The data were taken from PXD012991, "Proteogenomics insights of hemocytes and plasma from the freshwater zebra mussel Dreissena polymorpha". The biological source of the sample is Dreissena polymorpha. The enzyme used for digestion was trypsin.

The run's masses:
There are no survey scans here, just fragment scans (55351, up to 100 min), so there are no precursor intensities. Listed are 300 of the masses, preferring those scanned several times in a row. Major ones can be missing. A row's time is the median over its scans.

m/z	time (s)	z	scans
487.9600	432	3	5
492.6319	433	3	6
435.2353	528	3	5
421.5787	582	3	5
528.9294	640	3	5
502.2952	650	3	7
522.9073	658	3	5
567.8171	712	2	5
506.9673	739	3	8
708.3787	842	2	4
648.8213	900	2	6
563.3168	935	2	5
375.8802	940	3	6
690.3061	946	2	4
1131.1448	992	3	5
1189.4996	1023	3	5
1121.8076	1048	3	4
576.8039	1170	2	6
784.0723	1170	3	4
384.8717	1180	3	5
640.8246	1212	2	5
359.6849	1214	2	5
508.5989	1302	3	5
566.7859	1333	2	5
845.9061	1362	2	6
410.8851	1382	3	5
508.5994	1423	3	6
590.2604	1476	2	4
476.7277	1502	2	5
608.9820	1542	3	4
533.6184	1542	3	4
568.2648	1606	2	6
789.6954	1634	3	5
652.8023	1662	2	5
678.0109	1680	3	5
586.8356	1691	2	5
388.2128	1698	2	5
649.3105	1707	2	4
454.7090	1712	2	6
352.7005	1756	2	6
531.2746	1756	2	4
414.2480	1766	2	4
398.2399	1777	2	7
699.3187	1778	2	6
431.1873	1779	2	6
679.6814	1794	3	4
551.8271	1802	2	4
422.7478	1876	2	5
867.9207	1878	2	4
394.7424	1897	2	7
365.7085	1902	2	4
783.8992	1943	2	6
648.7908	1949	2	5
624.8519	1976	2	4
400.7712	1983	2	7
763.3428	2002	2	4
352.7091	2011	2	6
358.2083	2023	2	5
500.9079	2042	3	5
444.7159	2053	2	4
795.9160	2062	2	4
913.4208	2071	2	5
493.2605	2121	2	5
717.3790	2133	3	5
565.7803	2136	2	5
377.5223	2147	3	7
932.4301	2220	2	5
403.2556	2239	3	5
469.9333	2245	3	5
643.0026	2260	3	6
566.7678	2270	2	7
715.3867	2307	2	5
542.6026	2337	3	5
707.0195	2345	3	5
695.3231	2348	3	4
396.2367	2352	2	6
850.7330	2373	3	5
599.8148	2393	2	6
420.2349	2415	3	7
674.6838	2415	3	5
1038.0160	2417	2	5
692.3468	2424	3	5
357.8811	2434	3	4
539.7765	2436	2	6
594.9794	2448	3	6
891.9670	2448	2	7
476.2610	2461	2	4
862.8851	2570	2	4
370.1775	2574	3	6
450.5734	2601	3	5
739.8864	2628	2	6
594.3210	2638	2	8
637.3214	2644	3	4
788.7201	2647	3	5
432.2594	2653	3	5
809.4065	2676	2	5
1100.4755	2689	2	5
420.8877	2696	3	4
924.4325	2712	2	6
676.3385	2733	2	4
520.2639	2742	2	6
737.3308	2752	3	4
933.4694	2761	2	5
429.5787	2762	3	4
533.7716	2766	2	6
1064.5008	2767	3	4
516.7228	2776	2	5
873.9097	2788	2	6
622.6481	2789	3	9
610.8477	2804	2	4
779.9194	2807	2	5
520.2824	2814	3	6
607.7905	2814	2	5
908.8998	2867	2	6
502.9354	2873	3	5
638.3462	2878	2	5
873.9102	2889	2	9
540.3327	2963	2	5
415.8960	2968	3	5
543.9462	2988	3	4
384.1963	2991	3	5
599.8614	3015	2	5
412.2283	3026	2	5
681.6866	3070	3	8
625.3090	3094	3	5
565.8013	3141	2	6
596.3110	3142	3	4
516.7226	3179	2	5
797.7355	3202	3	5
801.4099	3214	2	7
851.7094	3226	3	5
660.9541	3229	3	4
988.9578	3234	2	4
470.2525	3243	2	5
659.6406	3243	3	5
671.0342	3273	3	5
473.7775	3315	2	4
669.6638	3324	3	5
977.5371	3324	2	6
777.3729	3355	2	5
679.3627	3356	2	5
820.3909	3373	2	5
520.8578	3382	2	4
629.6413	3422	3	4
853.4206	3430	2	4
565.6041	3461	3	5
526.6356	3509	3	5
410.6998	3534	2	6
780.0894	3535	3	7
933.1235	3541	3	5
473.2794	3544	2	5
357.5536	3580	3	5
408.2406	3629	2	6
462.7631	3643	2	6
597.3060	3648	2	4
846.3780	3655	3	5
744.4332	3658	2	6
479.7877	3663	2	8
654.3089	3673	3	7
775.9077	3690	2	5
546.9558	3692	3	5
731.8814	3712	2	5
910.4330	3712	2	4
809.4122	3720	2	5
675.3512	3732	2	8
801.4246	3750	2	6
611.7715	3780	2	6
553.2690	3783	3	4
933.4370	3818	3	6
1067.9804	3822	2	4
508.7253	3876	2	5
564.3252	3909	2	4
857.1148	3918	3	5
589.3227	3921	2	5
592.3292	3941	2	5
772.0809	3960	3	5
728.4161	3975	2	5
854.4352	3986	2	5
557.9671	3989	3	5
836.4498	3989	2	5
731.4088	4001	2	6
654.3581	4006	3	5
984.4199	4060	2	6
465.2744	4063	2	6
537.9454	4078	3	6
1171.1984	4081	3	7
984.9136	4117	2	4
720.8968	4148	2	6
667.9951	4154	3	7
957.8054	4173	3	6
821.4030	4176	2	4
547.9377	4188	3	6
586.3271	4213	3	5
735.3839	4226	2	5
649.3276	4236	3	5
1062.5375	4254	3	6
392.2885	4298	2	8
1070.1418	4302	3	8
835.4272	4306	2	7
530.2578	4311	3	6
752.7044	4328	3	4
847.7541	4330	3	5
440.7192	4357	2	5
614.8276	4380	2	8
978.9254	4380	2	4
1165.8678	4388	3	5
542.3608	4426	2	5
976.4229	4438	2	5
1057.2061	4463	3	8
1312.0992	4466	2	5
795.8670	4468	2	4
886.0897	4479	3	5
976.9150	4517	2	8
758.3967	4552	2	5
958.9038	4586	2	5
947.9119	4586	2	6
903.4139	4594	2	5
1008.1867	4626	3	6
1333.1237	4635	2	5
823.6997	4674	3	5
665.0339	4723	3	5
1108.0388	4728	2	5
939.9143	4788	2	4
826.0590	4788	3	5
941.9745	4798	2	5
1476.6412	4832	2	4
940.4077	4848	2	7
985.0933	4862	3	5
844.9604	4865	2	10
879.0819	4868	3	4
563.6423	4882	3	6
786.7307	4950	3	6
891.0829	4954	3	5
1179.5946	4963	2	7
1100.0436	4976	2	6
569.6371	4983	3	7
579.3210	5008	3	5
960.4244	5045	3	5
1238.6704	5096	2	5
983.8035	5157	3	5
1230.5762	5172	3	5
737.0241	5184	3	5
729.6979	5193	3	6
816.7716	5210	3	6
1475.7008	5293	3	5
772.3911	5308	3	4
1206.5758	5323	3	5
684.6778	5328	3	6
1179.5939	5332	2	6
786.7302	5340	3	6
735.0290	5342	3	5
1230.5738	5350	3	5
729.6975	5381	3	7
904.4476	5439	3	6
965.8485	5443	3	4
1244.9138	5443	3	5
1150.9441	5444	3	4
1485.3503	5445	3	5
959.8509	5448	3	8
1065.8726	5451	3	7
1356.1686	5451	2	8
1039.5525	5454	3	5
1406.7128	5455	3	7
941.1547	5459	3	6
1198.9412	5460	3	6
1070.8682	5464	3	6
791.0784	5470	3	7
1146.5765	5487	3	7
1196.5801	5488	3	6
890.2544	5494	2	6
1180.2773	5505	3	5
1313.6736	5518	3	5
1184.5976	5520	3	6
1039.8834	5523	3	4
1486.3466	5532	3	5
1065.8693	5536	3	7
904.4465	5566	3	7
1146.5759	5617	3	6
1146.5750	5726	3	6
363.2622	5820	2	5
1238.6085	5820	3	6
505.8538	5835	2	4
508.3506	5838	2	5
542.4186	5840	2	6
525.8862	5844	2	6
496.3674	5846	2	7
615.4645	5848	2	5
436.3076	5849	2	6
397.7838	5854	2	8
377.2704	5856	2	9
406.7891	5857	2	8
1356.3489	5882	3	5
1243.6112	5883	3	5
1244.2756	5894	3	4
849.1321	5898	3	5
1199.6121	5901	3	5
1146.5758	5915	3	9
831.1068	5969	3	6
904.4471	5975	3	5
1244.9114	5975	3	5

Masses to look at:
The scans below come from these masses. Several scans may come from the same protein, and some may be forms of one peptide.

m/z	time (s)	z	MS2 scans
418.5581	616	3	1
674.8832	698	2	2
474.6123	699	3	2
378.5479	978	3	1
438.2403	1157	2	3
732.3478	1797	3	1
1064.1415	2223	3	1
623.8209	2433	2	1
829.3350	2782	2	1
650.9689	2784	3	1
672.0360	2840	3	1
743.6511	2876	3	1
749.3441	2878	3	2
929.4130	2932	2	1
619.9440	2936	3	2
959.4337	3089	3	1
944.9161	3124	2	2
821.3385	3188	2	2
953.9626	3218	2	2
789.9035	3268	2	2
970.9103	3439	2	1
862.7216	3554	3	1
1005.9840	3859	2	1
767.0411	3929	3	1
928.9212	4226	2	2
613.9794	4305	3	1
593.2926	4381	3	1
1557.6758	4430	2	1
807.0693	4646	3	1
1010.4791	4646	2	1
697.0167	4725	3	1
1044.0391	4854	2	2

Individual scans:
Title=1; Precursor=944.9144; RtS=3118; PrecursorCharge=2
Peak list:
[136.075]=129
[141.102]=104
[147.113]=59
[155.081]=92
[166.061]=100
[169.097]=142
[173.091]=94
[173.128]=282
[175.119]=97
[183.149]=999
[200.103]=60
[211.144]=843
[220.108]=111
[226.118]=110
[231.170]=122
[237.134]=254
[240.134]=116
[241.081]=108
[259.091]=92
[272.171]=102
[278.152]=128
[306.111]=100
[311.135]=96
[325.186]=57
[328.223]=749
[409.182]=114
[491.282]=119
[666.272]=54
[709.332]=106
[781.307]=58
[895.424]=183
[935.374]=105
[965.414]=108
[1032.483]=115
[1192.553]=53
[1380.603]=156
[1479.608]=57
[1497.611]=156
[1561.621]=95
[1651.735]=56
Identified fragments:
y3	328.223
b14-CH4SO	1497.611
imm. Y	136.075
y2	231.170
y4	491.282
b2-NH3	226.118
b8	935.374
int(ASM(+15.99))	306.111
b14	1561.621
b14++	781.307
Leading candidate: NKDNM(+15.99)C(+57.02)GVASM(+15.99)ASYPIV
Chance of being right: 0.45
Could also be: NKDNM(+15.99)C(+57.02)GVASM(+15.99)ASYPLV 0.45
The sequence fits with Ile and with Leu.

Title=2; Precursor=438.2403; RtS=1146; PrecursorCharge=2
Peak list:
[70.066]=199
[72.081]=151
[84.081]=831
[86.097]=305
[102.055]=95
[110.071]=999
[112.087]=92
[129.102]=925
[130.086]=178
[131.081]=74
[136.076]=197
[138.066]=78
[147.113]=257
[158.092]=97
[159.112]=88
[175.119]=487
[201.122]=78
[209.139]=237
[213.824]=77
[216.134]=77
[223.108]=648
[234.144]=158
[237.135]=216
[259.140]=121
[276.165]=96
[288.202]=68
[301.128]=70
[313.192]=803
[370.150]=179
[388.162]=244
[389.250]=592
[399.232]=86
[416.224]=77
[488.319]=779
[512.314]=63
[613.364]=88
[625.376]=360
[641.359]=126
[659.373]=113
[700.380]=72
Identified fragments:
imm. H	110.071
y5++	313.192
y4	488.319
a2	223.108
y3	389.250
y1	175.119
y5	625.376
imm. L/I	86.097
b3	388.162
int(HV-CO)	209.139
int(HV)	237.135
imm. Y	136.076
b3-H2O	370.150
imm. V	72.081
y2-NH3	259.140
y1-NH3	158.092
y2	276.165
imm. R-NH3	112.087
int(YH)	301.128
Leading candidate: SYHVITR
Chance of being right: 0.99

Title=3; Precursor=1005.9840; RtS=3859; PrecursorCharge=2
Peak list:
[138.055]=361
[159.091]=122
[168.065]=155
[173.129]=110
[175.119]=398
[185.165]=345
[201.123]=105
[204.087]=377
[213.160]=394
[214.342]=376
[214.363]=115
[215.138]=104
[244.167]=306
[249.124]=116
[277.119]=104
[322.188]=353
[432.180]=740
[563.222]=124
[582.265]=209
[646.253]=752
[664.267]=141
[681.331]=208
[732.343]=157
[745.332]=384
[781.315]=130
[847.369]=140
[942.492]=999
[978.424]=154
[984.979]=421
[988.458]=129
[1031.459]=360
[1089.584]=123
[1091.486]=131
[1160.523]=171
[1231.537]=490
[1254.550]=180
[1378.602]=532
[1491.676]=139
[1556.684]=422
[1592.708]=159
Identified fragments:
y13	1556.684
y1	175.119
b2	213.160
y2	322.188
a2	185.165
y10	1254.550
y6	732.343
y7	847.369
y9	1091.486
Leading candidate: VLIQ(+0.98)SSQYLMDSAHDFR
Chance of being right: 0.75
Could also be: VLIQSSQYLMDSAHDFR as its M+1 isotope 0.15
The 1 Da shift has two readings: isotope or deamidation.

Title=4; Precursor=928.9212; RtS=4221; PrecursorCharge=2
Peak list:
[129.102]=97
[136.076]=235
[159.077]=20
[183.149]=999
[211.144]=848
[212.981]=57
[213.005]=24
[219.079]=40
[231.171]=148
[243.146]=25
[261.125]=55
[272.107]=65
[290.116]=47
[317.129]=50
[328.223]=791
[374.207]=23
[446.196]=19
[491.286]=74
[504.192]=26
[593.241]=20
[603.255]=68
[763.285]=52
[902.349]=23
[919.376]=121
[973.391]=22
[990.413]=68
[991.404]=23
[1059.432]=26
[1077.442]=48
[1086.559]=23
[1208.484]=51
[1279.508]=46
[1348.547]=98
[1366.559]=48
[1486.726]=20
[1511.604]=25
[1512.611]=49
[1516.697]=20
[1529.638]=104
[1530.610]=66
Identified fragments:
int(PI-CO)	183.149
int(PI)	211.144
y3	328.223
imm. Y	136.076
y2	231.171
b8	919.376
b13-H2O	1348.547
y4	491.286
b5	603.255
b9	990.413
int(ASM-H2O)	272.107
int(YP)	261.125
b6	763.285
b11	1208.484
int(C(+57.02)GV)	317.129
b10	1077.442
b13	1366.559
int(ASM)	290.116
int(SM)	219.079
b10-H2O	1059.432
b14-H2O	1511.604
b2	243.146
b8-NH3	902.349
int(YPI)	374.207
b9-NH3	973.391
int(AS)	159.077
Leading candidate: NKDNMC(+57.02)GVASMASYPIV
Chance of being right: 0.50
Could also be: NKDNMC(+57.02)GVASMASYPLV 0.50
The sequence fits with Ile and with Leu.

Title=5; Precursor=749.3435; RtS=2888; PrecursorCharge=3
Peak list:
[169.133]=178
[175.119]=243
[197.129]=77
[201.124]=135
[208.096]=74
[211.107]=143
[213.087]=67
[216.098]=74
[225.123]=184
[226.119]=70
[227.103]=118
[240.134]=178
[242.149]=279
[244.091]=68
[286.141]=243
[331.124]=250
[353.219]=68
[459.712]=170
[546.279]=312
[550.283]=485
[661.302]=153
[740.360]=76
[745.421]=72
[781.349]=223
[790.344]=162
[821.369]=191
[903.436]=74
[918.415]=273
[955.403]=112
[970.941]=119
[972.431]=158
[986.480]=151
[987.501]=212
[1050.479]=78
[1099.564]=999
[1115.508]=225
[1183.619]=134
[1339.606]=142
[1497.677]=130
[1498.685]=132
Identified fragments:
y4	546.279
b2	242.149
int(QSD)	331.124
y1	175.119
y9-CH4SO	1115.508
y13++	781.349
b2-NH3	225.123
y6	790.344
y5	661.302
y11-CH4SO	1339.606
y13-CH4SO M+1	1498.685
y13-CH4SO	1497.677
y8	1050.479
y7	903.436
Leading candidate: LQSDQISASHEM(+15.99)LEDWQGR
Chance of being right: 0.90

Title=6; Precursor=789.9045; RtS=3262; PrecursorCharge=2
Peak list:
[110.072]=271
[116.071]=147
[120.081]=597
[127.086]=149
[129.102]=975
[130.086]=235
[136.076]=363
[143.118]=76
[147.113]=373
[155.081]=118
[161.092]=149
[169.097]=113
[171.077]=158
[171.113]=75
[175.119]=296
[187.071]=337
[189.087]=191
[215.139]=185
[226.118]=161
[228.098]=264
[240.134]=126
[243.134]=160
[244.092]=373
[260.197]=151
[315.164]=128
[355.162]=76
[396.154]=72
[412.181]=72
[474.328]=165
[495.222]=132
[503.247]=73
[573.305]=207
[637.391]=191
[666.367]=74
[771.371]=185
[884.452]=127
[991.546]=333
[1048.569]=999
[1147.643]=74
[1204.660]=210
Identified fragments:
y9	1048.569
y1-H2O	129.102
int(GEG)	244.092
y1	147.113
imm. Y	136.076
int(GE)	187.071
y8	991.546
b3-H2O	228.098
y1-NH3	130.086
y11	1204.660
y5	637.391
b2	189.087
int(TL)	215.139
y4	474.328
int(PQ)	226.118
b2-H2O	171.077
y2	260.197
int(GP-CO)	127.086
a2	161.092
int(GP)	155.081
int(PQE)	355.162
y10	1147.643
int(GPQE)	412.181
Leading candidate: STGEGVGPQEYTLIK
Chance of being right: 0.99

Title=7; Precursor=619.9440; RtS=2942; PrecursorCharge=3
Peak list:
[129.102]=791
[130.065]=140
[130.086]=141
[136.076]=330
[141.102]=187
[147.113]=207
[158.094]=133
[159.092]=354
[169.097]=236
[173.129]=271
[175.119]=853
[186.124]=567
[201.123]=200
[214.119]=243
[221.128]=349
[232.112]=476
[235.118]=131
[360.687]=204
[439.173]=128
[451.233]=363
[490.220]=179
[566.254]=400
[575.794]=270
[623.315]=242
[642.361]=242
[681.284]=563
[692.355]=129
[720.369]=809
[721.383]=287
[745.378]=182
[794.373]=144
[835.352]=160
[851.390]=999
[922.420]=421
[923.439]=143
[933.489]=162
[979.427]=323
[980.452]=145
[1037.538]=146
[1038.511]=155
Identified fragments:
y7	851.390
y1	175.119
y5	681.284
y8	922.420
y4	566.254
y3	451.233
imm. W	159.092
b7	835.352
y6	794.373
y1-NH3	158.094
b3	439.173
Leading candidate: WDHPGQNTAGLDDFER
Chance of being right: 0.99

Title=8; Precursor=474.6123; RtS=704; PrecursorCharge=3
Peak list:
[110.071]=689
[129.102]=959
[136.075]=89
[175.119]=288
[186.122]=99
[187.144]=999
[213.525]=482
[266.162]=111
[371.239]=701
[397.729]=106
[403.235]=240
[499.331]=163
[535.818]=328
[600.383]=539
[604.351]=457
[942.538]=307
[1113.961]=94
Identified fragments:
a2	187.144
y3	371.239
imm. H	110.071
y5	600.383
y10++	604.351
y9++	535.818
y8	942.538
y1	175.119
y10+++	403.235
y4	499.331
int(HK)	266.162
y3++	186.122
Leading candidate: TLHKDQVTKPVR
Chance of being right: 0.99

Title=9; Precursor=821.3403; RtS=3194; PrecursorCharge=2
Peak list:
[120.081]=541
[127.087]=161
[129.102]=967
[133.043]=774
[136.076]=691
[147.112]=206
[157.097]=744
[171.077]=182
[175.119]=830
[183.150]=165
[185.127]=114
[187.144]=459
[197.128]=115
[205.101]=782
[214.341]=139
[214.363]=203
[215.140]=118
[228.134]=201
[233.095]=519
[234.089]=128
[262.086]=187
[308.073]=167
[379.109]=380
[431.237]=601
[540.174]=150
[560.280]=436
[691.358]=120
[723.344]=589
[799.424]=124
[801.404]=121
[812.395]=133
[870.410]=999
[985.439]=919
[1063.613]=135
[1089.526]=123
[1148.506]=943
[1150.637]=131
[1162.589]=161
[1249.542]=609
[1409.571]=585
Identified fragments:
y7	870.410
y9	1148.506
y8	985.439
y1	175.119
a2	205.101
imm. C(cam)	133.043
imm. Y	136.076
y10	1249.542
y4	431.237
y6	723.344
y11	1409.571
imm. F	120.081
b2	233.095
y5	560.280
int(C(+57.02)T)	262.086
int(C(+57.02)TYD)	540.174
int(C(+57.02)T-CO)	234.089
Leading candidate: TMC(+57.02)TYDFYEGQAR
Chance of being right: 0.99

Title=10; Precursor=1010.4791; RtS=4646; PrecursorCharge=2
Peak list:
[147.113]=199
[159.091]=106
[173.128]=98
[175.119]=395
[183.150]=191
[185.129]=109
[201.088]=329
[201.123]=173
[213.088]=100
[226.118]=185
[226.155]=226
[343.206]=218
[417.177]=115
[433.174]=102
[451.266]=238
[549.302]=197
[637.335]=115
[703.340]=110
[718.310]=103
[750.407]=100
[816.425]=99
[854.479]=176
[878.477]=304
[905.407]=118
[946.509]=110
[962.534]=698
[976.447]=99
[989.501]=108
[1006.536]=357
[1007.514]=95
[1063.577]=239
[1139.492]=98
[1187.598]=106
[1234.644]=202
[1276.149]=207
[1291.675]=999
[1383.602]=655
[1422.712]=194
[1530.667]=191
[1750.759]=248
Identified fragments:
y12	1291.675
y9	962.534
b2	201.088
y10	1063.577
y1	147.113
y13	1422.712
int(PGA)	226.118
y12-H2O++	637.335
b4-H2O	417.177
y13-NH3++	703.340
Leading candidate: AEFSYMPMTPGAYSINIK
Chance of being right: 0.90

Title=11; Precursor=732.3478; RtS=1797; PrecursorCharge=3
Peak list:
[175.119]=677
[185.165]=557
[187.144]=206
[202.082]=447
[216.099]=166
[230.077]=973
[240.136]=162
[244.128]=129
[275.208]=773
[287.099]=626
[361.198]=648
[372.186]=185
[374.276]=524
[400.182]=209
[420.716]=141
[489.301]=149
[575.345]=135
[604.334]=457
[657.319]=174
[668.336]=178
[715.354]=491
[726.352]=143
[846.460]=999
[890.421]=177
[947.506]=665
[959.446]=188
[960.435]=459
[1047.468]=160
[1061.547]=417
Identified fragments:
y7	846.460
b2	230.077
y2	275.208
y8	947.506
b3	287.099
y3	374.276
y6-H2O	715.354
b9	960.435
y5	604.334
a2	202.082
y9	1061.547
b4	400.182
a4	372.186
b6	657.319
int(NT)	216.099
b10	1047.468
y4	489.301
y13++	726.352
Leading candidate: NDGIKESTDSSNTIEDDVKK
Chance of being right: 0.99

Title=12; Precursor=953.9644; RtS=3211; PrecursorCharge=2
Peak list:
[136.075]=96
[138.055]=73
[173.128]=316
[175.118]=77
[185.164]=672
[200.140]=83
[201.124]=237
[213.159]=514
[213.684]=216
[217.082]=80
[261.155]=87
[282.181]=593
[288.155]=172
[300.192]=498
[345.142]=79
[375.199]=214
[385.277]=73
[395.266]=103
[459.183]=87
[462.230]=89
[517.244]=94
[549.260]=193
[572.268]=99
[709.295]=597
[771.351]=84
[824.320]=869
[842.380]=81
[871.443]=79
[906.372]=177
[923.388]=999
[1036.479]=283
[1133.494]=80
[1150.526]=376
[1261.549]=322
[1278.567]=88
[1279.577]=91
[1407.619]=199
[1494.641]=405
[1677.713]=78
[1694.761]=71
Identified fragments:
y8	923.388
y7	824.320
a2	185.164
y6	709.295
b3-H2O	282.181
b2	213.159
b3	300.192
y13	1494.641
y10	1150.526
y11-NH3	1261.549
int(SL-CO)	173.128
y9	1036.479
int(SL)	201.124
y3	375.199
y12	1407.619
y5	549.260
y8-NH3	906.372
int(SLS)	288.155
b4-H2O	395.266
y11 M+1	1279.577
y4	462.230
y11	1278.567
int(SEQN)	459.183
y2	261.155
y10-NH3	1133.494
int(SE)	217.082
b8	871.443
int(SEQ)	345.142
y15-NH3	1677.713
y15	1694.761
Leading candidate: LVSLSEQNIVDC(+57.02)SSNNK
Chance of being right: 0.99

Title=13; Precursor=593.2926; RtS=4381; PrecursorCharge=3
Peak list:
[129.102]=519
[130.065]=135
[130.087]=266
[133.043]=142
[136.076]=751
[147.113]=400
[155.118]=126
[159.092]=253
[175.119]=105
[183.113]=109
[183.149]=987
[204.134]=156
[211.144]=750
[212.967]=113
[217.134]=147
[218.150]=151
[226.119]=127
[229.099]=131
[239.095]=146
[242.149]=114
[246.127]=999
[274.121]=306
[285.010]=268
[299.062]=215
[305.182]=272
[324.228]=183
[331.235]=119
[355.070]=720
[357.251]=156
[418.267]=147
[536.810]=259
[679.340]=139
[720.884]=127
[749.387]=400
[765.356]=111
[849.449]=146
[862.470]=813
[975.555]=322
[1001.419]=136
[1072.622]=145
Identified fragments:
imm. Y	136.076
y1-H2O	129.102
y1	147.113
y3	305.182
y1-NH3	130.087
imm. W	159.092
y2	204.134
y4	418.267
y8	849.449
b6	765.356
Leading candidate: STDKWFYGTSWLTGK as its M+1 isotope
Chance of being right: 0.90
Apparently also in the isolation window: IPILSEAMLAK (2+), giving b2 211.144, y2 218.150, b3 324.228, y3 331.235, y7 749.387, y8 862.470, y9 975.555

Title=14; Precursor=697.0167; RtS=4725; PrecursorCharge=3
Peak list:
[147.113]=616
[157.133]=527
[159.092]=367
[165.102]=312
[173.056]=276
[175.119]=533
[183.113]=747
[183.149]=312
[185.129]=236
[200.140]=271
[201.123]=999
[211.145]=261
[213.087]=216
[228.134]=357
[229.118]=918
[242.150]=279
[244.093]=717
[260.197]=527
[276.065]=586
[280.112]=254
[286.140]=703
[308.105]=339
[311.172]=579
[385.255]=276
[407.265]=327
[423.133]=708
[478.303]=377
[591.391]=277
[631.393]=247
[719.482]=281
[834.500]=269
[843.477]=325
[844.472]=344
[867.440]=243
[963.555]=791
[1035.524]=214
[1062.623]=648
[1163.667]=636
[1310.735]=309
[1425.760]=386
Identified fragments:
a2	201.123
b2	229.118
y8	963.555
int(DGA)	244.093
int(FC(+57.02)D)	423.133
b3	286.140
y9	1062.623
y10	1163.667
y1	147.113
int(C(+57.02)D)	276.065
int(LA-CO)	157.133
y2	260.197
y12	1425.760
y4	478.303
int(FC(+57.02))	308.105
y3	407.265
y11	1310.735
y6	719.482
y5	591.391
int(DG)	173.056
y7	834.500
int(FC(+57.02)-CO)	280.112
int(LA)	185.129
Leading candidate: LDGAFC(+57.02)DFTVEDKLAFLK
Chance of being right: 0.99

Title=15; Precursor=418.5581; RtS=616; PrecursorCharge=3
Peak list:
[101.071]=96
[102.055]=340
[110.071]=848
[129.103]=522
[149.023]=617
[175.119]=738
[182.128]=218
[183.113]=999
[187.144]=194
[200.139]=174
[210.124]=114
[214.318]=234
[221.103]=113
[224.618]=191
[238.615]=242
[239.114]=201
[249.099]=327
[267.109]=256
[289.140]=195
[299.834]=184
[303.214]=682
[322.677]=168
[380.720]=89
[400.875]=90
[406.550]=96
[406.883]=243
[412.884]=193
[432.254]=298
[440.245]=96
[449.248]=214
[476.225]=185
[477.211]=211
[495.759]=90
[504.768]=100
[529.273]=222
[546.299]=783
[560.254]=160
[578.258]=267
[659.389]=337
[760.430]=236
Identified fragments:
imm. H	110.071
y4	546.299
y1	175.119
y2	303.214
imm. E	102.055
y5	659.389
int(EH-H2O)	249.099
y3	432.254
b5-NH3	578.258
int(EH)	267.109
b4-H2O++	238.615
y6	760.430
y4-NH3	529.273
y7++	449.248
b4-NH3	477.211
int(HT)	239.114
b5-H2O++	289.140
precursor-NH3+++	412.884
b8++	476.225
y7+++	299.834
a2	200.139
b2-H2O	210.124
int(HT-H2O)	221.103
y8-H2O++	504.768
a1	101.071
y7-H2O++	440.245
y6++	380.720
Leading candidate: QVEHTLNEKR
Chance of being right: 0.99

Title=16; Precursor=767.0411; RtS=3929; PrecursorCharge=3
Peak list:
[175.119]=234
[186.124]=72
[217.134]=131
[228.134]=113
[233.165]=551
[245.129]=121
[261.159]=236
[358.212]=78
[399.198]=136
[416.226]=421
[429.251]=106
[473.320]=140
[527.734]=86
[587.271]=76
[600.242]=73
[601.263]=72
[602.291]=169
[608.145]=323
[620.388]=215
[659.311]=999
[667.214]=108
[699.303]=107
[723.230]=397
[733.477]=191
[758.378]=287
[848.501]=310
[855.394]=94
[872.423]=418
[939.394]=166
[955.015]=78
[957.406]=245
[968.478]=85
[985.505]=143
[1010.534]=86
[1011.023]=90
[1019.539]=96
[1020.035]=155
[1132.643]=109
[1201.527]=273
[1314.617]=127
Identified fragments:
y7	659.311
int(FL-CO)	233.165
y4	416.226
y9	872.423
y8	758.378
b11	1201.527
b9	957.406
int(FL)	261.159
y1	175.119
y6	602.291
b9-H2O	939.394
y10	985.505
y4-NH3	399.198
int(PF-CO)	217.134
b12	1314.617
int(PF)	245.129
int(LN)	228.134
b6	699.303
y9-NH3	855.394
b10++	527.734
y10-NH3	968.478
int(PFL)	358.212
b5	600.242
b11++	601.263
Leading candidate: FADEHVNGSPFLLNVGGEPSGR
Chance of being right: 0.99

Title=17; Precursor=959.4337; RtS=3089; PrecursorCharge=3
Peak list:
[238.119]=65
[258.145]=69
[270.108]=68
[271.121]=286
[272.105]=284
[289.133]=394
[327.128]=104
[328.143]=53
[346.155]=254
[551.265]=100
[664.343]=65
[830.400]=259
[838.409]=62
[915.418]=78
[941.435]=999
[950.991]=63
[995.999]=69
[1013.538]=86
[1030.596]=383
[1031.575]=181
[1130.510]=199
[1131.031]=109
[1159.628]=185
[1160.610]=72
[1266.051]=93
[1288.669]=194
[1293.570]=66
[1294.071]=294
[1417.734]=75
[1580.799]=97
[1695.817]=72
Identified fragments:
b2	289.133
y9	1030.596
y23++ M+1	1294.071
b2-H2O	271.121
b2-NH3	272.105
b3	346.155
y19++	1130.510
y11	1288.669
y10	1159.628
int(GPGD)	327.128
y5	551.265
y13	1580.799
y12	1417.734
y14	1695.817
y2-H2O	258.145
int(PGD)	270.108
y23++	1293.570
y6	664.343
b3-H2O	328.143
Leading candidate: C(+57.02)KGPGDTSNFDDYEEEPLRISSTEK as its M+2 isotope
Chance of being right: 0.90

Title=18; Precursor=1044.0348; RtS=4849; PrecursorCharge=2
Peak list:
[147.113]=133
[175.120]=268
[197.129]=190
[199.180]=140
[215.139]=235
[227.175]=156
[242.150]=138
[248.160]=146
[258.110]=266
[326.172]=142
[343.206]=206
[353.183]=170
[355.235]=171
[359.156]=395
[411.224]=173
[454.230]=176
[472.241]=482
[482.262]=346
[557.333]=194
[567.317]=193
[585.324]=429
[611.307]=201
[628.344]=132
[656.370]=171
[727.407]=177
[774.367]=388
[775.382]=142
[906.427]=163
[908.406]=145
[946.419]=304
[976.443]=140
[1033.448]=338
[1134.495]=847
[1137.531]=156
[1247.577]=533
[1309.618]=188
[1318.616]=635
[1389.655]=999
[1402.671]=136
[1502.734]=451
Identified fragments:
y13	1389.655
y10	1134.495
y12	1318.616
y11	1247.577
b4	472.241
y14	1502.734
b5	585.324
int(TEQ)	359.156
y6	774.367
y4	482.262
y9	1033.448
y8	946.419
int(EQ)	258.110
b2	215.139
y5	611.307
a5	557.333
b5-H2O	567.317
b2-H2O	197.129
b4-H2O	454.230
y3	411.224
int(QLI)	355.235
int(LI)	227.175
y2	248.160
b3-H2O	326.172
int(LI-CO)	199.180
int(QL)	242.150
y1	147.113
Leading candidate: LTEQLIAAITSGDYEAYTK
Chance of being right: 0.99

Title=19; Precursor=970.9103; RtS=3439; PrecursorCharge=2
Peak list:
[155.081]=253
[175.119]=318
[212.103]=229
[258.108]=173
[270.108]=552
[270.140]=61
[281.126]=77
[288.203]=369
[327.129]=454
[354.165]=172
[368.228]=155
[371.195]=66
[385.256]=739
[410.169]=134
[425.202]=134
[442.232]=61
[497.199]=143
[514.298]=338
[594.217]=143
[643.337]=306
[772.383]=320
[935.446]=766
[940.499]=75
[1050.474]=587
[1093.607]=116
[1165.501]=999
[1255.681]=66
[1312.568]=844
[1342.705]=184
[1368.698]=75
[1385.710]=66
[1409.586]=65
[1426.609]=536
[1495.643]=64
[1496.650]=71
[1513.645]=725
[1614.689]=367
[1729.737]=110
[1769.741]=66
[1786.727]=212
Identified fragments:
y9	1165.501
y10	1312.568
y7	935.446
y3	385.256
y12	1513.645
y8	1050.474
int(PGD)	270.108
y11	1426.609
b4	327.129
y2	288.203
y13	1614.689
y4	514.298
y6	772.383
y1	175.119
y5	643.337
b2	155.081
b3	212.103
y15	1786.727
y3-NH3	368.228
b6-H2O	497.199
b5-H2O	410.169
y12-H2O M+1	1496.650
y11-NH3	1409.586
y12-H2O	1495.643
Leading candidate: GPGDTSNFDDYEEEPLR
Chance of being right: 0.99

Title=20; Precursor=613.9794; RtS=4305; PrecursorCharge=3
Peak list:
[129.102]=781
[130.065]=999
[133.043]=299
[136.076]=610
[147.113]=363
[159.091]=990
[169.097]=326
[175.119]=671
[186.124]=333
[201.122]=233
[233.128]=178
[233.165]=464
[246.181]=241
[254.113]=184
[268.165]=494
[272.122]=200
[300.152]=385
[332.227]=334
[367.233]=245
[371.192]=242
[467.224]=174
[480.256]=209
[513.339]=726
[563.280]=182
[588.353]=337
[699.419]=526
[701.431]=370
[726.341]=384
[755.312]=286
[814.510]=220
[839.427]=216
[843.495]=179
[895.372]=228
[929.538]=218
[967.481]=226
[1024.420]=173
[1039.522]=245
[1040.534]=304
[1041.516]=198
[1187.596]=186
Identified fragments:
imm. W	159.091
y1-H2O	129.102
y5	513.339
y6	699.419
int(PAV)	268.165
y1	147.113
imm. C(cam)	133.043
b7	755.312
int(PAVV)	367.233
y2	246.181
b5	480.256
Leading candidate: ATGHLC(+57.02)DWTVWPAVVK
Chance of being right: 0.90

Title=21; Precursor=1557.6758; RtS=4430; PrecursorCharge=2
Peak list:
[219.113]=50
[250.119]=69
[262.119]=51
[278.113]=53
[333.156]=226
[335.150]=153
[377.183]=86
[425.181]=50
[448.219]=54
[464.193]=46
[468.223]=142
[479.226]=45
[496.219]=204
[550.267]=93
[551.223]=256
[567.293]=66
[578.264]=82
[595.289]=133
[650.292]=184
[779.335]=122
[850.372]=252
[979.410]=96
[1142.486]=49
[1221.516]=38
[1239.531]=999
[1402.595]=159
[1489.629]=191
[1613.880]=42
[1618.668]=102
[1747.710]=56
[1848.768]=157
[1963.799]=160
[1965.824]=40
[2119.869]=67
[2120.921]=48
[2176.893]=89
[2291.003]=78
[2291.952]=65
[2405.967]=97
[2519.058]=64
Identified fragments:
y10	1239.531
y4	551.223
y7	850.372
b3	333.156
b4	496.219
y12	1489.629
y5	650.292
y16	1963.799
y11	1402.595
y15	1848.768
y2	335.150
a4	468.223
b5	595.289
y6	779.335
y13	1618.668
y21	2405.967
y8	979.410
y19	2176.893
int(NYV)	377.183
b5-NH3	578.264
int(NY-CO)	250.119
y18	2119.869
a5	567.293
y22	2519.058
y14	1747.710
int(NY)	278.113
int(FN)	262.119
b2	219.113
int(FNY)	425.181
y9	1142.486
y3	464.193
y10-H2O	1221.516
Leading candidate: AFNYVIDNGGVDTEESYPYEAEVSEC(+57.02)R as its M+1 isotope
Chance of being right: 0.99

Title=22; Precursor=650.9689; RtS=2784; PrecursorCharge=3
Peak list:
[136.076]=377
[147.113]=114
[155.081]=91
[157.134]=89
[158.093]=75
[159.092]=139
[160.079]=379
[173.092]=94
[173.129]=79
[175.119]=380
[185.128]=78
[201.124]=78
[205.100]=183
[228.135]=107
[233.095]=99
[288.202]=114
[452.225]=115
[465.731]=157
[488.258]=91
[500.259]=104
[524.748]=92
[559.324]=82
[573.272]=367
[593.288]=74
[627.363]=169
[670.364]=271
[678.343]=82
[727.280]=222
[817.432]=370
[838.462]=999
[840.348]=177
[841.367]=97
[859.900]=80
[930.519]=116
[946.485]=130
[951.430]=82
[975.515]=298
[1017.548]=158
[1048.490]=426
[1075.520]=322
Identified fragments:
y7	838.462
y1	175.119
y8	975.515
a2	205.100
y5	627.363
imm. W	159.092
y2	288.202
b2	233.095
y8++	488.258
y14++	859.900
y1-NH3	158.093
Leading candidate: MTDDWNNVHPNPNQLR
Chance of being right: 0.90
Apparently also in the isolation window: VGQSLFGITSHR (2+), giving y4 500.259, y6 670.364, y7 817.432, y8 930.519, y9 1017.548

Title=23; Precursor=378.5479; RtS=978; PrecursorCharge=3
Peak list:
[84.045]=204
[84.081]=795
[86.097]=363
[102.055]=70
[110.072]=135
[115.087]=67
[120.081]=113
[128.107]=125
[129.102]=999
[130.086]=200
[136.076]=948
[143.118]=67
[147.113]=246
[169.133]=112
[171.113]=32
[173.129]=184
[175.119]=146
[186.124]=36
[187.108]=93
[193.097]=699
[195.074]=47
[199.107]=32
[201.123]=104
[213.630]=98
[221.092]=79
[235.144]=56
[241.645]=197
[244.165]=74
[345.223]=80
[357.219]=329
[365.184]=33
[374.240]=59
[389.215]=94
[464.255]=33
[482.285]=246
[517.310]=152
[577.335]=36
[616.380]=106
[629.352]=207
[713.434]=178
Identified fragments:
y1-H2O	129.102
imm. Y	136.076
imm. K-NH3	84.081
a2	193.097
y6++	357.219
y1	147.113
imm. Q-NH3	84.045
y1-NH3	130.086
y6	713.434
y4	517.310
y5	616.380
y3	389.215
b2	221.092
Leading candidate: GYVTPVKNQK
Chance of being right: 0.99

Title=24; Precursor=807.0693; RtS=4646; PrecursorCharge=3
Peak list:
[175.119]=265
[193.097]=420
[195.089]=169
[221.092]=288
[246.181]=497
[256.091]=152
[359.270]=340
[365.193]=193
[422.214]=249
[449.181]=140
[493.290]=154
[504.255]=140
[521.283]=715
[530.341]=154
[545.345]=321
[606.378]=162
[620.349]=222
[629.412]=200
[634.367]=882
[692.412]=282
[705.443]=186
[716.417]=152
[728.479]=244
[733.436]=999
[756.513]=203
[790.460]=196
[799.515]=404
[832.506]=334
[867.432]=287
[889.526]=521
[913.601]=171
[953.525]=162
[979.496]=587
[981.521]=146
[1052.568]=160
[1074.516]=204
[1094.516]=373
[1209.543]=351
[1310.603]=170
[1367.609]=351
Identified fragments:
b7	733.436
b6	634.367
b5	521.283
y8	979.496
b9	889.526
y2	246.181
int(GY-CO)	193.097
y9	1094.516
y12	1367.609
y10	1209.543
b8	832.506
y4	545.345
int(GY)	221.092
y5	692.412
b4	422.214
b3	365.193
a7	705.443
int(HG)	195.089
a5	493.290
int(DFW)	449.181
b5-NH3	504.255
Leading candidate: LNHGVLVVGYGTDDGDDFWIVK
Chance of being right: 0.99

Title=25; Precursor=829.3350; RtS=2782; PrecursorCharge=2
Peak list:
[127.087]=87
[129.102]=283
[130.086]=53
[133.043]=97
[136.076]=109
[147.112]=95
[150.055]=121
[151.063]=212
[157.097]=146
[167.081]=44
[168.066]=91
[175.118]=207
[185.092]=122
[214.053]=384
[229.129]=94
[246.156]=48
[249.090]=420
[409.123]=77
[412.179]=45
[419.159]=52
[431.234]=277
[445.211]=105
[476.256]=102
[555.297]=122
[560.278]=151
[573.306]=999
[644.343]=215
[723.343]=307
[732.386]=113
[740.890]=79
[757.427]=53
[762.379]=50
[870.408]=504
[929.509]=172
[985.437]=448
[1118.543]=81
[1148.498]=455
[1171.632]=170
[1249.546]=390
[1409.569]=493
Against scan 9, the neutral mass is about 15.99 Da heavier. Shared peaks include that scan's y4, y5, y6, y7, y8, y9, y10 and y11. Shifted by that mass: scan 9's b2 to 249.090.
Identified fragments:
y7	870.408
y11	1409.569
y9	1148.498
y8	985.437
b2	249.090
y10	1249.546
y6	723.343
y4	431.234
y1	175.118
y5	560.278
b2-CH4SO	185.092
imm. Y	136.076
imm. C(cam)	133.043
y2-NH3	229.129
b3	409.123
y2	246.156
Leading candidate: TM(+15.99)C(+57.02)TYDFYEGQAR
Chance of being right: 0.99

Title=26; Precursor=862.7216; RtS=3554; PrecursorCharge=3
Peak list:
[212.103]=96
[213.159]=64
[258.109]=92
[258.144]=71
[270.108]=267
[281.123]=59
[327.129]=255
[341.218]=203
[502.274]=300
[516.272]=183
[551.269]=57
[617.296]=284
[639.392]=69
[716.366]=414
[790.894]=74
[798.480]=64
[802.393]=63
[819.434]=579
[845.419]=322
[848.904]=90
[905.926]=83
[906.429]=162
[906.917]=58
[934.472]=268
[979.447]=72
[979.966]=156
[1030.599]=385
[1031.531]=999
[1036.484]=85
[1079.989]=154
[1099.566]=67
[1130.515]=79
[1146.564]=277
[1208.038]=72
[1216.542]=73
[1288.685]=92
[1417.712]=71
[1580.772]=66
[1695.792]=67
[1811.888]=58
Against scan 19, the neutral mass is about 645.34 Da heavier. Shared peaks include that scan's b3 and b4. Moved by the same mass: scan 19's y3 to 1030.599 (y9 here), y5 to 1288.685 (y11 here), y6 to 1417.712 (y12 here), y7 to 1580.772 (y13 here), y8 to 1695.792 (y14 here).
Identified fragments:
y9	1030.599
int(PGD)	270.108
b4	327.129
y15++ M+1	906.429
y18++	1079.989
b3	212.103
y11	1288.685
y17++	1036.484
y15++	905.926
y19++	1130.515
y13++	790.894
y21++	1216.542
y16++	979.447
y21-NH3++	1208.038
y12	1417.712
y2-H2O	258.144
y14	1695.792
y13	1580.772
y5	551.269
Leading candidate: GPGDTSNFDDYEEEPLRISSTEK
Chance of being right: 0.99

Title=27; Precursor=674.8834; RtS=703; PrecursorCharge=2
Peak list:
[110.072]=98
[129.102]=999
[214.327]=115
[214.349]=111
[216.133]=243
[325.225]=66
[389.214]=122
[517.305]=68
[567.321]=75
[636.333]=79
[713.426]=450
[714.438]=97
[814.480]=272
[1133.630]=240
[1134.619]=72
Compared with scan 23, this peptide measures about 215.13 Da heavier. Recurring here: that scan's y3, y4 and y6.
Identified fragments:
y1-H2O	129.102
y6	713.426
y7	814.480
b2	216.133
y10	1133.630
y3	389.214
b6	636.333
y10++	567.321
y4	517.305
int(PVK)	325.225
Leading candidate: SKGYVTPVKNQK
Chance of being right: 0.90

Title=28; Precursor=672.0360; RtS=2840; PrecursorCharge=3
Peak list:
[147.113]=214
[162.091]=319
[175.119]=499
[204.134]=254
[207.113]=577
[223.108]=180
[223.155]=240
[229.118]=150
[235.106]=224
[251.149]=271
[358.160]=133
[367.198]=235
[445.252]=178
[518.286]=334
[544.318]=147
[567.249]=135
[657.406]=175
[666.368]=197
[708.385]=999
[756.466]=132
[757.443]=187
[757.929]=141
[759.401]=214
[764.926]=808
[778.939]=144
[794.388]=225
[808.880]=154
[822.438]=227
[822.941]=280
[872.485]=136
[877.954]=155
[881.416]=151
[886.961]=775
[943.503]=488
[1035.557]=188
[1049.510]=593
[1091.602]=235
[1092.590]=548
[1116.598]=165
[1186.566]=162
Identified fragments:
y13++	708.385
y14++	764.926
y16++	886.961
y1	175.119
y17++	943.503
y15++ M+1	822.941
y15++	822.438
y16-H2O++	877.954
int(LED)	358.160
Leading candidate: KLEDLPENSVIGTSSLRR
Chance of being right: 0.90
Apparently also in the isolation window: FSYGDASVHPASPAMQYGK (3+), giving y1 147.113, y2 204.134, b2 235.106, y3 367.198, y7 794.388, y8 881.416, y10 1049.510, y11 1186.566

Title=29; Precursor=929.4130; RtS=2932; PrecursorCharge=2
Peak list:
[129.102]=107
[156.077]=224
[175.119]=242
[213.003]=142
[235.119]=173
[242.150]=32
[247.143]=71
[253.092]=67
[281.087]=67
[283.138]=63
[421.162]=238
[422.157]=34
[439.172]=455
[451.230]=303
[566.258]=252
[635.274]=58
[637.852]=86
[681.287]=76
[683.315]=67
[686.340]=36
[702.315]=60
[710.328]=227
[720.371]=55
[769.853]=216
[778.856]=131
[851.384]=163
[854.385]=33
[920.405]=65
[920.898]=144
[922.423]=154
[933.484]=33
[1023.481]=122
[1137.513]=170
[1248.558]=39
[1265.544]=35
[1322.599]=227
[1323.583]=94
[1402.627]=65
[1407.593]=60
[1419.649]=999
The same neutral mass as scan 7, in a different charge state and at about the same time. Shared peaks include that scan's b3, y1, y3, y4, y5, y7 and y8.
Identified fragments:
y13	1419.649
b3	439.172
y3	451.230
y4	566.258
y1	175.119
b3-H2O	421.162
y13++	710.328
y12	1322.599
y14-H2O++	769.853
int(HP)	235.119
y10	1137.513
y7	851.384
y8	922.423
precursor-NH3++	920.898
y14++	778.856
y9	1023.481
y5	681.287
int(DH)	253.092
y13-NH3	1402.627
precursor-H2O++	920.405
int(PGQ)	283.138
b13	1407.593
y11-NH3	1248.558
int(AGL)	242.150
Leading candidate: WDHPGQNTAGLDDFER
Chance of being right: 0.99

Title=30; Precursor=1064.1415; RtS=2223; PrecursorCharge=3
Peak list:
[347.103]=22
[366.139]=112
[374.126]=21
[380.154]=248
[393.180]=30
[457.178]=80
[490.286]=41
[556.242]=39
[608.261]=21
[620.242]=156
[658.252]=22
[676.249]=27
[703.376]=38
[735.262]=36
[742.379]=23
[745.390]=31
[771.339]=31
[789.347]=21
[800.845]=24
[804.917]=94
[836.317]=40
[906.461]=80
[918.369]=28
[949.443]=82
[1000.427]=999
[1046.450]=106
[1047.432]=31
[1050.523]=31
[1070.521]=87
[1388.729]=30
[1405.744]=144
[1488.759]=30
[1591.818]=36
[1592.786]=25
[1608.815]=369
Identified fragments: no assignments
Leading candidate: unassigned

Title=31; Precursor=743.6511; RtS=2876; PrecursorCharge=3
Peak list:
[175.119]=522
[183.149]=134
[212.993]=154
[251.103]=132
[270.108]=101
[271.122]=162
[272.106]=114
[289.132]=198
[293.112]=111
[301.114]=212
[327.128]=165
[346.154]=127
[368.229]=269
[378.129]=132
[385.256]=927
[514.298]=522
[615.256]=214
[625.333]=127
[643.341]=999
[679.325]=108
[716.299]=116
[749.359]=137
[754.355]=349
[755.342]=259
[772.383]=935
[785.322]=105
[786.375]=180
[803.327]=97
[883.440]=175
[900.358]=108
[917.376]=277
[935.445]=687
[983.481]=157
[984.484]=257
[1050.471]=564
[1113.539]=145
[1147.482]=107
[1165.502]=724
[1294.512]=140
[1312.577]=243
Against scan 19, the neutral mass is about 288.13 Da heavier. Shared peaks include scan 19's y3, y4, y5, y6, y7, y8, y9 and y10. Shifted by that mass: scan 19's b4 to 615.256 (b6 here).
Identified fragments:
y5	643.341
y6	772.383
y3	385.256
y9	1165.502
y7	935.445
y8	1050.471
y1	175.119
y4	514.298
b9	917.376
y3-NH3	368.229
y10	1312.577
b6	615.256
b2	289.132
int(GPGD)	327.128
b2-H2O	271.122
int(FDD)	378.129
y5-H2O	625.333
b3	346.154
b7	716.299
b2-NH3	272.106
int(YE)	293.112
b9-NH3	900.358
y9-H2O	1147.482
b8-H2O	785.322
int(PGD)	270.108
b8	803.327
Leading candidate: C(+57.02)KGPGDTSNFDDYEEEPLR
Chance of being right: 0.99

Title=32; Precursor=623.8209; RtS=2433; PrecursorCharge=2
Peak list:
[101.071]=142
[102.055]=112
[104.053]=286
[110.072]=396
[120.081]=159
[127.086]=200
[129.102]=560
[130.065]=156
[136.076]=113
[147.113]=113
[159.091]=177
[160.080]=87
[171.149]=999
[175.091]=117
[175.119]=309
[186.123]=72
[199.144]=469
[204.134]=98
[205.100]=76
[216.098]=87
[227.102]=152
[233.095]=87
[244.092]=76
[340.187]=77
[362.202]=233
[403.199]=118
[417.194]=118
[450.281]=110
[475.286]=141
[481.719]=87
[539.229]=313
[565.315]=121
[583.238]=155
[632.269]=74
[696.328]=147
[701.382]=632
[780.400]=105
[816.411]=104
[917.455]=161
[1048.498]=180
Identified fragments:
a2	171.149
y6	701.382
y1-H2O	129.102
b2	199.144
imm. M	104.053
y3	362.202
y9	1048.498
y8	917.455
int(PE)	227.102
y4	475.286
y1	147.113
imm. E	102.055
y7	816.411
int(NT)	216.098
int(MT)	233.095
int(PEI)	340.187
int(MT-CO)	205.100
Leading candidate: VVMTDPEINTK
Chance of being right: 0.99

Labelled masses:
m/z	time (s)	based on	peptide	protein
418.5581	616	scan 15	QVEHTLNEKR	cAMP-dependent protein kinase (A0A9D4R011)
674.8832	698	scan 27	SKGYVTPVKNQK	Cathepsin L (A0A9D4RHW8)
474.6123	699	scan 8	TLHKDQVTKPVR	Mitochondria-eating protein C-terminal domain-containing protein (A0A9D4QHR6)
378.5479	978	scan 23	GYVTPVKNQK	Cathepsin L (A0A9D4RHW8)
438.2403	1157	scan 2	SYHVITR	Cathepsin L (A0A9D4RHW8)
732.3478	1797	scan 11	NDGIKESTDSSNTIEDDVKK	Calcium/calmodulin-dependent protein kinase II association-domain domain-containing protein (A0A9D4MBW7)
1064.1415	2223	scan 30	unassigned	-
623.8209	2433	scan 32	VVMTDPEINTK	Nuclear migration protein nudC (A0A9D4HQI4)
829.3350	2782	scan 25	TM(+15.99)C(+57.02)TYDFYEGQAR	Nucleoside phosphorylase domain-containing protein (A0A9D3YPN7)
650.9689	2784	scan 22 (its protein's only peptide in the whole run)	MTDDWNNVHPNPNQLR	Homogentisate 1,2-dioxygenase (A0A9D4CKA8) (rests on one peptide)
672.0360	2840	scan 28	KLEDLPENSVIGTSSLRR	hydroxymethylbilane synthase (A0A9D3YUE7)
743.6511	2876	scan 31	C(+57.02)KGPGDTSNFDDYEEEPLR	cAMP-dependent protein kinase (A0A9D4R011)
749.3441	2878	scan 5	LQSDQISASHEM(+15.99)LEDWQGR	Nucleoside phosphorylase domain-containing protein (A0A9D3YPN7)
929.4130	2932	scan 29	WDHPGQNTAGLDDFER	cAMP-dependent protein kinase (A0A9D4R011)
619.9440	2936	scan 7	WDHPGQNTAGLDDFER	cAMP-dependent protein kinase (A0A9D4R011)
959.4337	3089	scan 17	C(+57.02)KGPGDTSNFDDYEEEPLRISSTEK as its M+2 isotope	cAMP-dependent protein kinase (A0A9D4R011)
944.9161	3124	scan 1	NKDNM(+15.99)C(+57.02)GVASM(+15.99)ASYPIV (I or L uncertain)	Cathepsin L (A0A9D4RHW8)
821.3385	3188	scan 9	TMC(+57.02)TYDFYEGQAR	Nucleoside phosphorylase domain-containing protein (A0A9D3YPN7)
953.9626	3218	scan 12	LVSLSEQNIVDC(+57.02)SSNNK	Cathepsin L (A0A9D4RHW8)
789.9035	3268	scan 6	STGEGVGPQEYTLIK	leucine--tRNA ligase (A0A9D4KH66)
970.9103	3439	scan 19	GPGDTSNFDDYEEEPLR	cAMP-dependent protein kinase (A0A9D4R011)
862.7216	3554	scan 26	GPGDTSNFDDYEEEPLRISSTEK	cAMP-dependent protein kinase (A0A9D4R011)
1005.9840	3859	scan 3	VLIQ(+0.98)SSQYLMDSAHDFR (uncertain)	leucine--tRNA ligase (A0A9D4KH66)
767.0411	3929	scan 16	FADEHVNGSPFLLNVGGEPSGR	Filamin-A (A0A9D4RKE0)
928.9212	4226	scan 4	NKDNMC(+57.02)GVASMASYPIV (I or L uncertain)	Cathepsin L (A0A9D4RHW8)
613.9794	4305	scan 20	ATGHLC(+57.02)DWTVWPAVVK	Mitochondria-eating protein C-terminal domain-containing protein (A0A9D4QHR6)
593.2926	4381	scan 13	STDKWFYGTSWLTGK as its M+1 isotope	UBA domain-containing protein (A0A9D4MZT0)
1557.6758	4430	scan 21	AFNYVIDNGGVDTEESYPYEAEVSEC(+57.02)R as its M+1 isotope	Cathepsin L (A0A9D4RHW8)
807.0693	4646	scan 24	LNHGVLVVGYGTDDGDDFWIVK	Cathepsin L (A0A9D4RHW8)
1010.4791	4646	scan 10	AEFSYMPMTPGAYSINIK	Filamin-A (A0A9D4RKE0)
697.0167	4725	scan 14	LDGAFC(+57.02)DFTVEDKLAFLK	Nucleoside phosphorylase domain-containing protein (A0A9D3YPN7)
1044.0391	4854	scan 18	LTEQLIAAITSGDYEAYTK	Calcium/calmodulin-dependent protein kinase II association-domain domain-containing protein (A0A9D4MBW7)

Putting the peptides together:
- Scans 1, 2, 4, 12, 21, 23, 24 and 27: 7 peptides of Cathepsin L (DPMN_031293, A0A9D4RHW8). These scans cover residues 151-162, 187-203, 217-243, 255-261, 306-327 and 345-361 of its 361 residues.
- Scans 3 and 6: 2 peptides of leucine--tRNA ligase (DPMN_112863, A0A9D4KH66). These scans cover residues 253-267 and 892-908 of its 1170 residues.
- Scans 5, 9, 14 and 25: 3 peptides of Nucleoside phosphorylase domain-containing protein (DPMN_077983, A0A9D3YPN7). These scans cover residues 220-250 and 289-307 of its 323 residues.
- Scans 7, 15, 17, 19, 26, 29 and 31: 6 peptides of cAMP-dependent protein kinase (DPMN_091467, A0A9D4R011). These scans cover residues 33-48, 87-96 and 321-345 of its 353 residues.
- Scans 8 and 20: 2 peptides of Mitochondria-eating protein C-terminal domain-containing protein (DPMN_105756, A0A9D4QHR6). These scans cover residues 81-92 and 134-149 of its 163 residues.
- Scans 10 and 16: 2 peptides of Filamin-A (DPMN_032751, A0A9D4RKE0). These scans cover residues 127-144 and 327-348 of its 916 residues.
- Scans 11 and 18: 2 peptides of Calcium/calmodulin-dependent protein kinase II association-domain domain-containing protein (DPMN_037043, A0A9D4MBW7). These scans cover residues 29-48 and 109-127 of its 234 residues.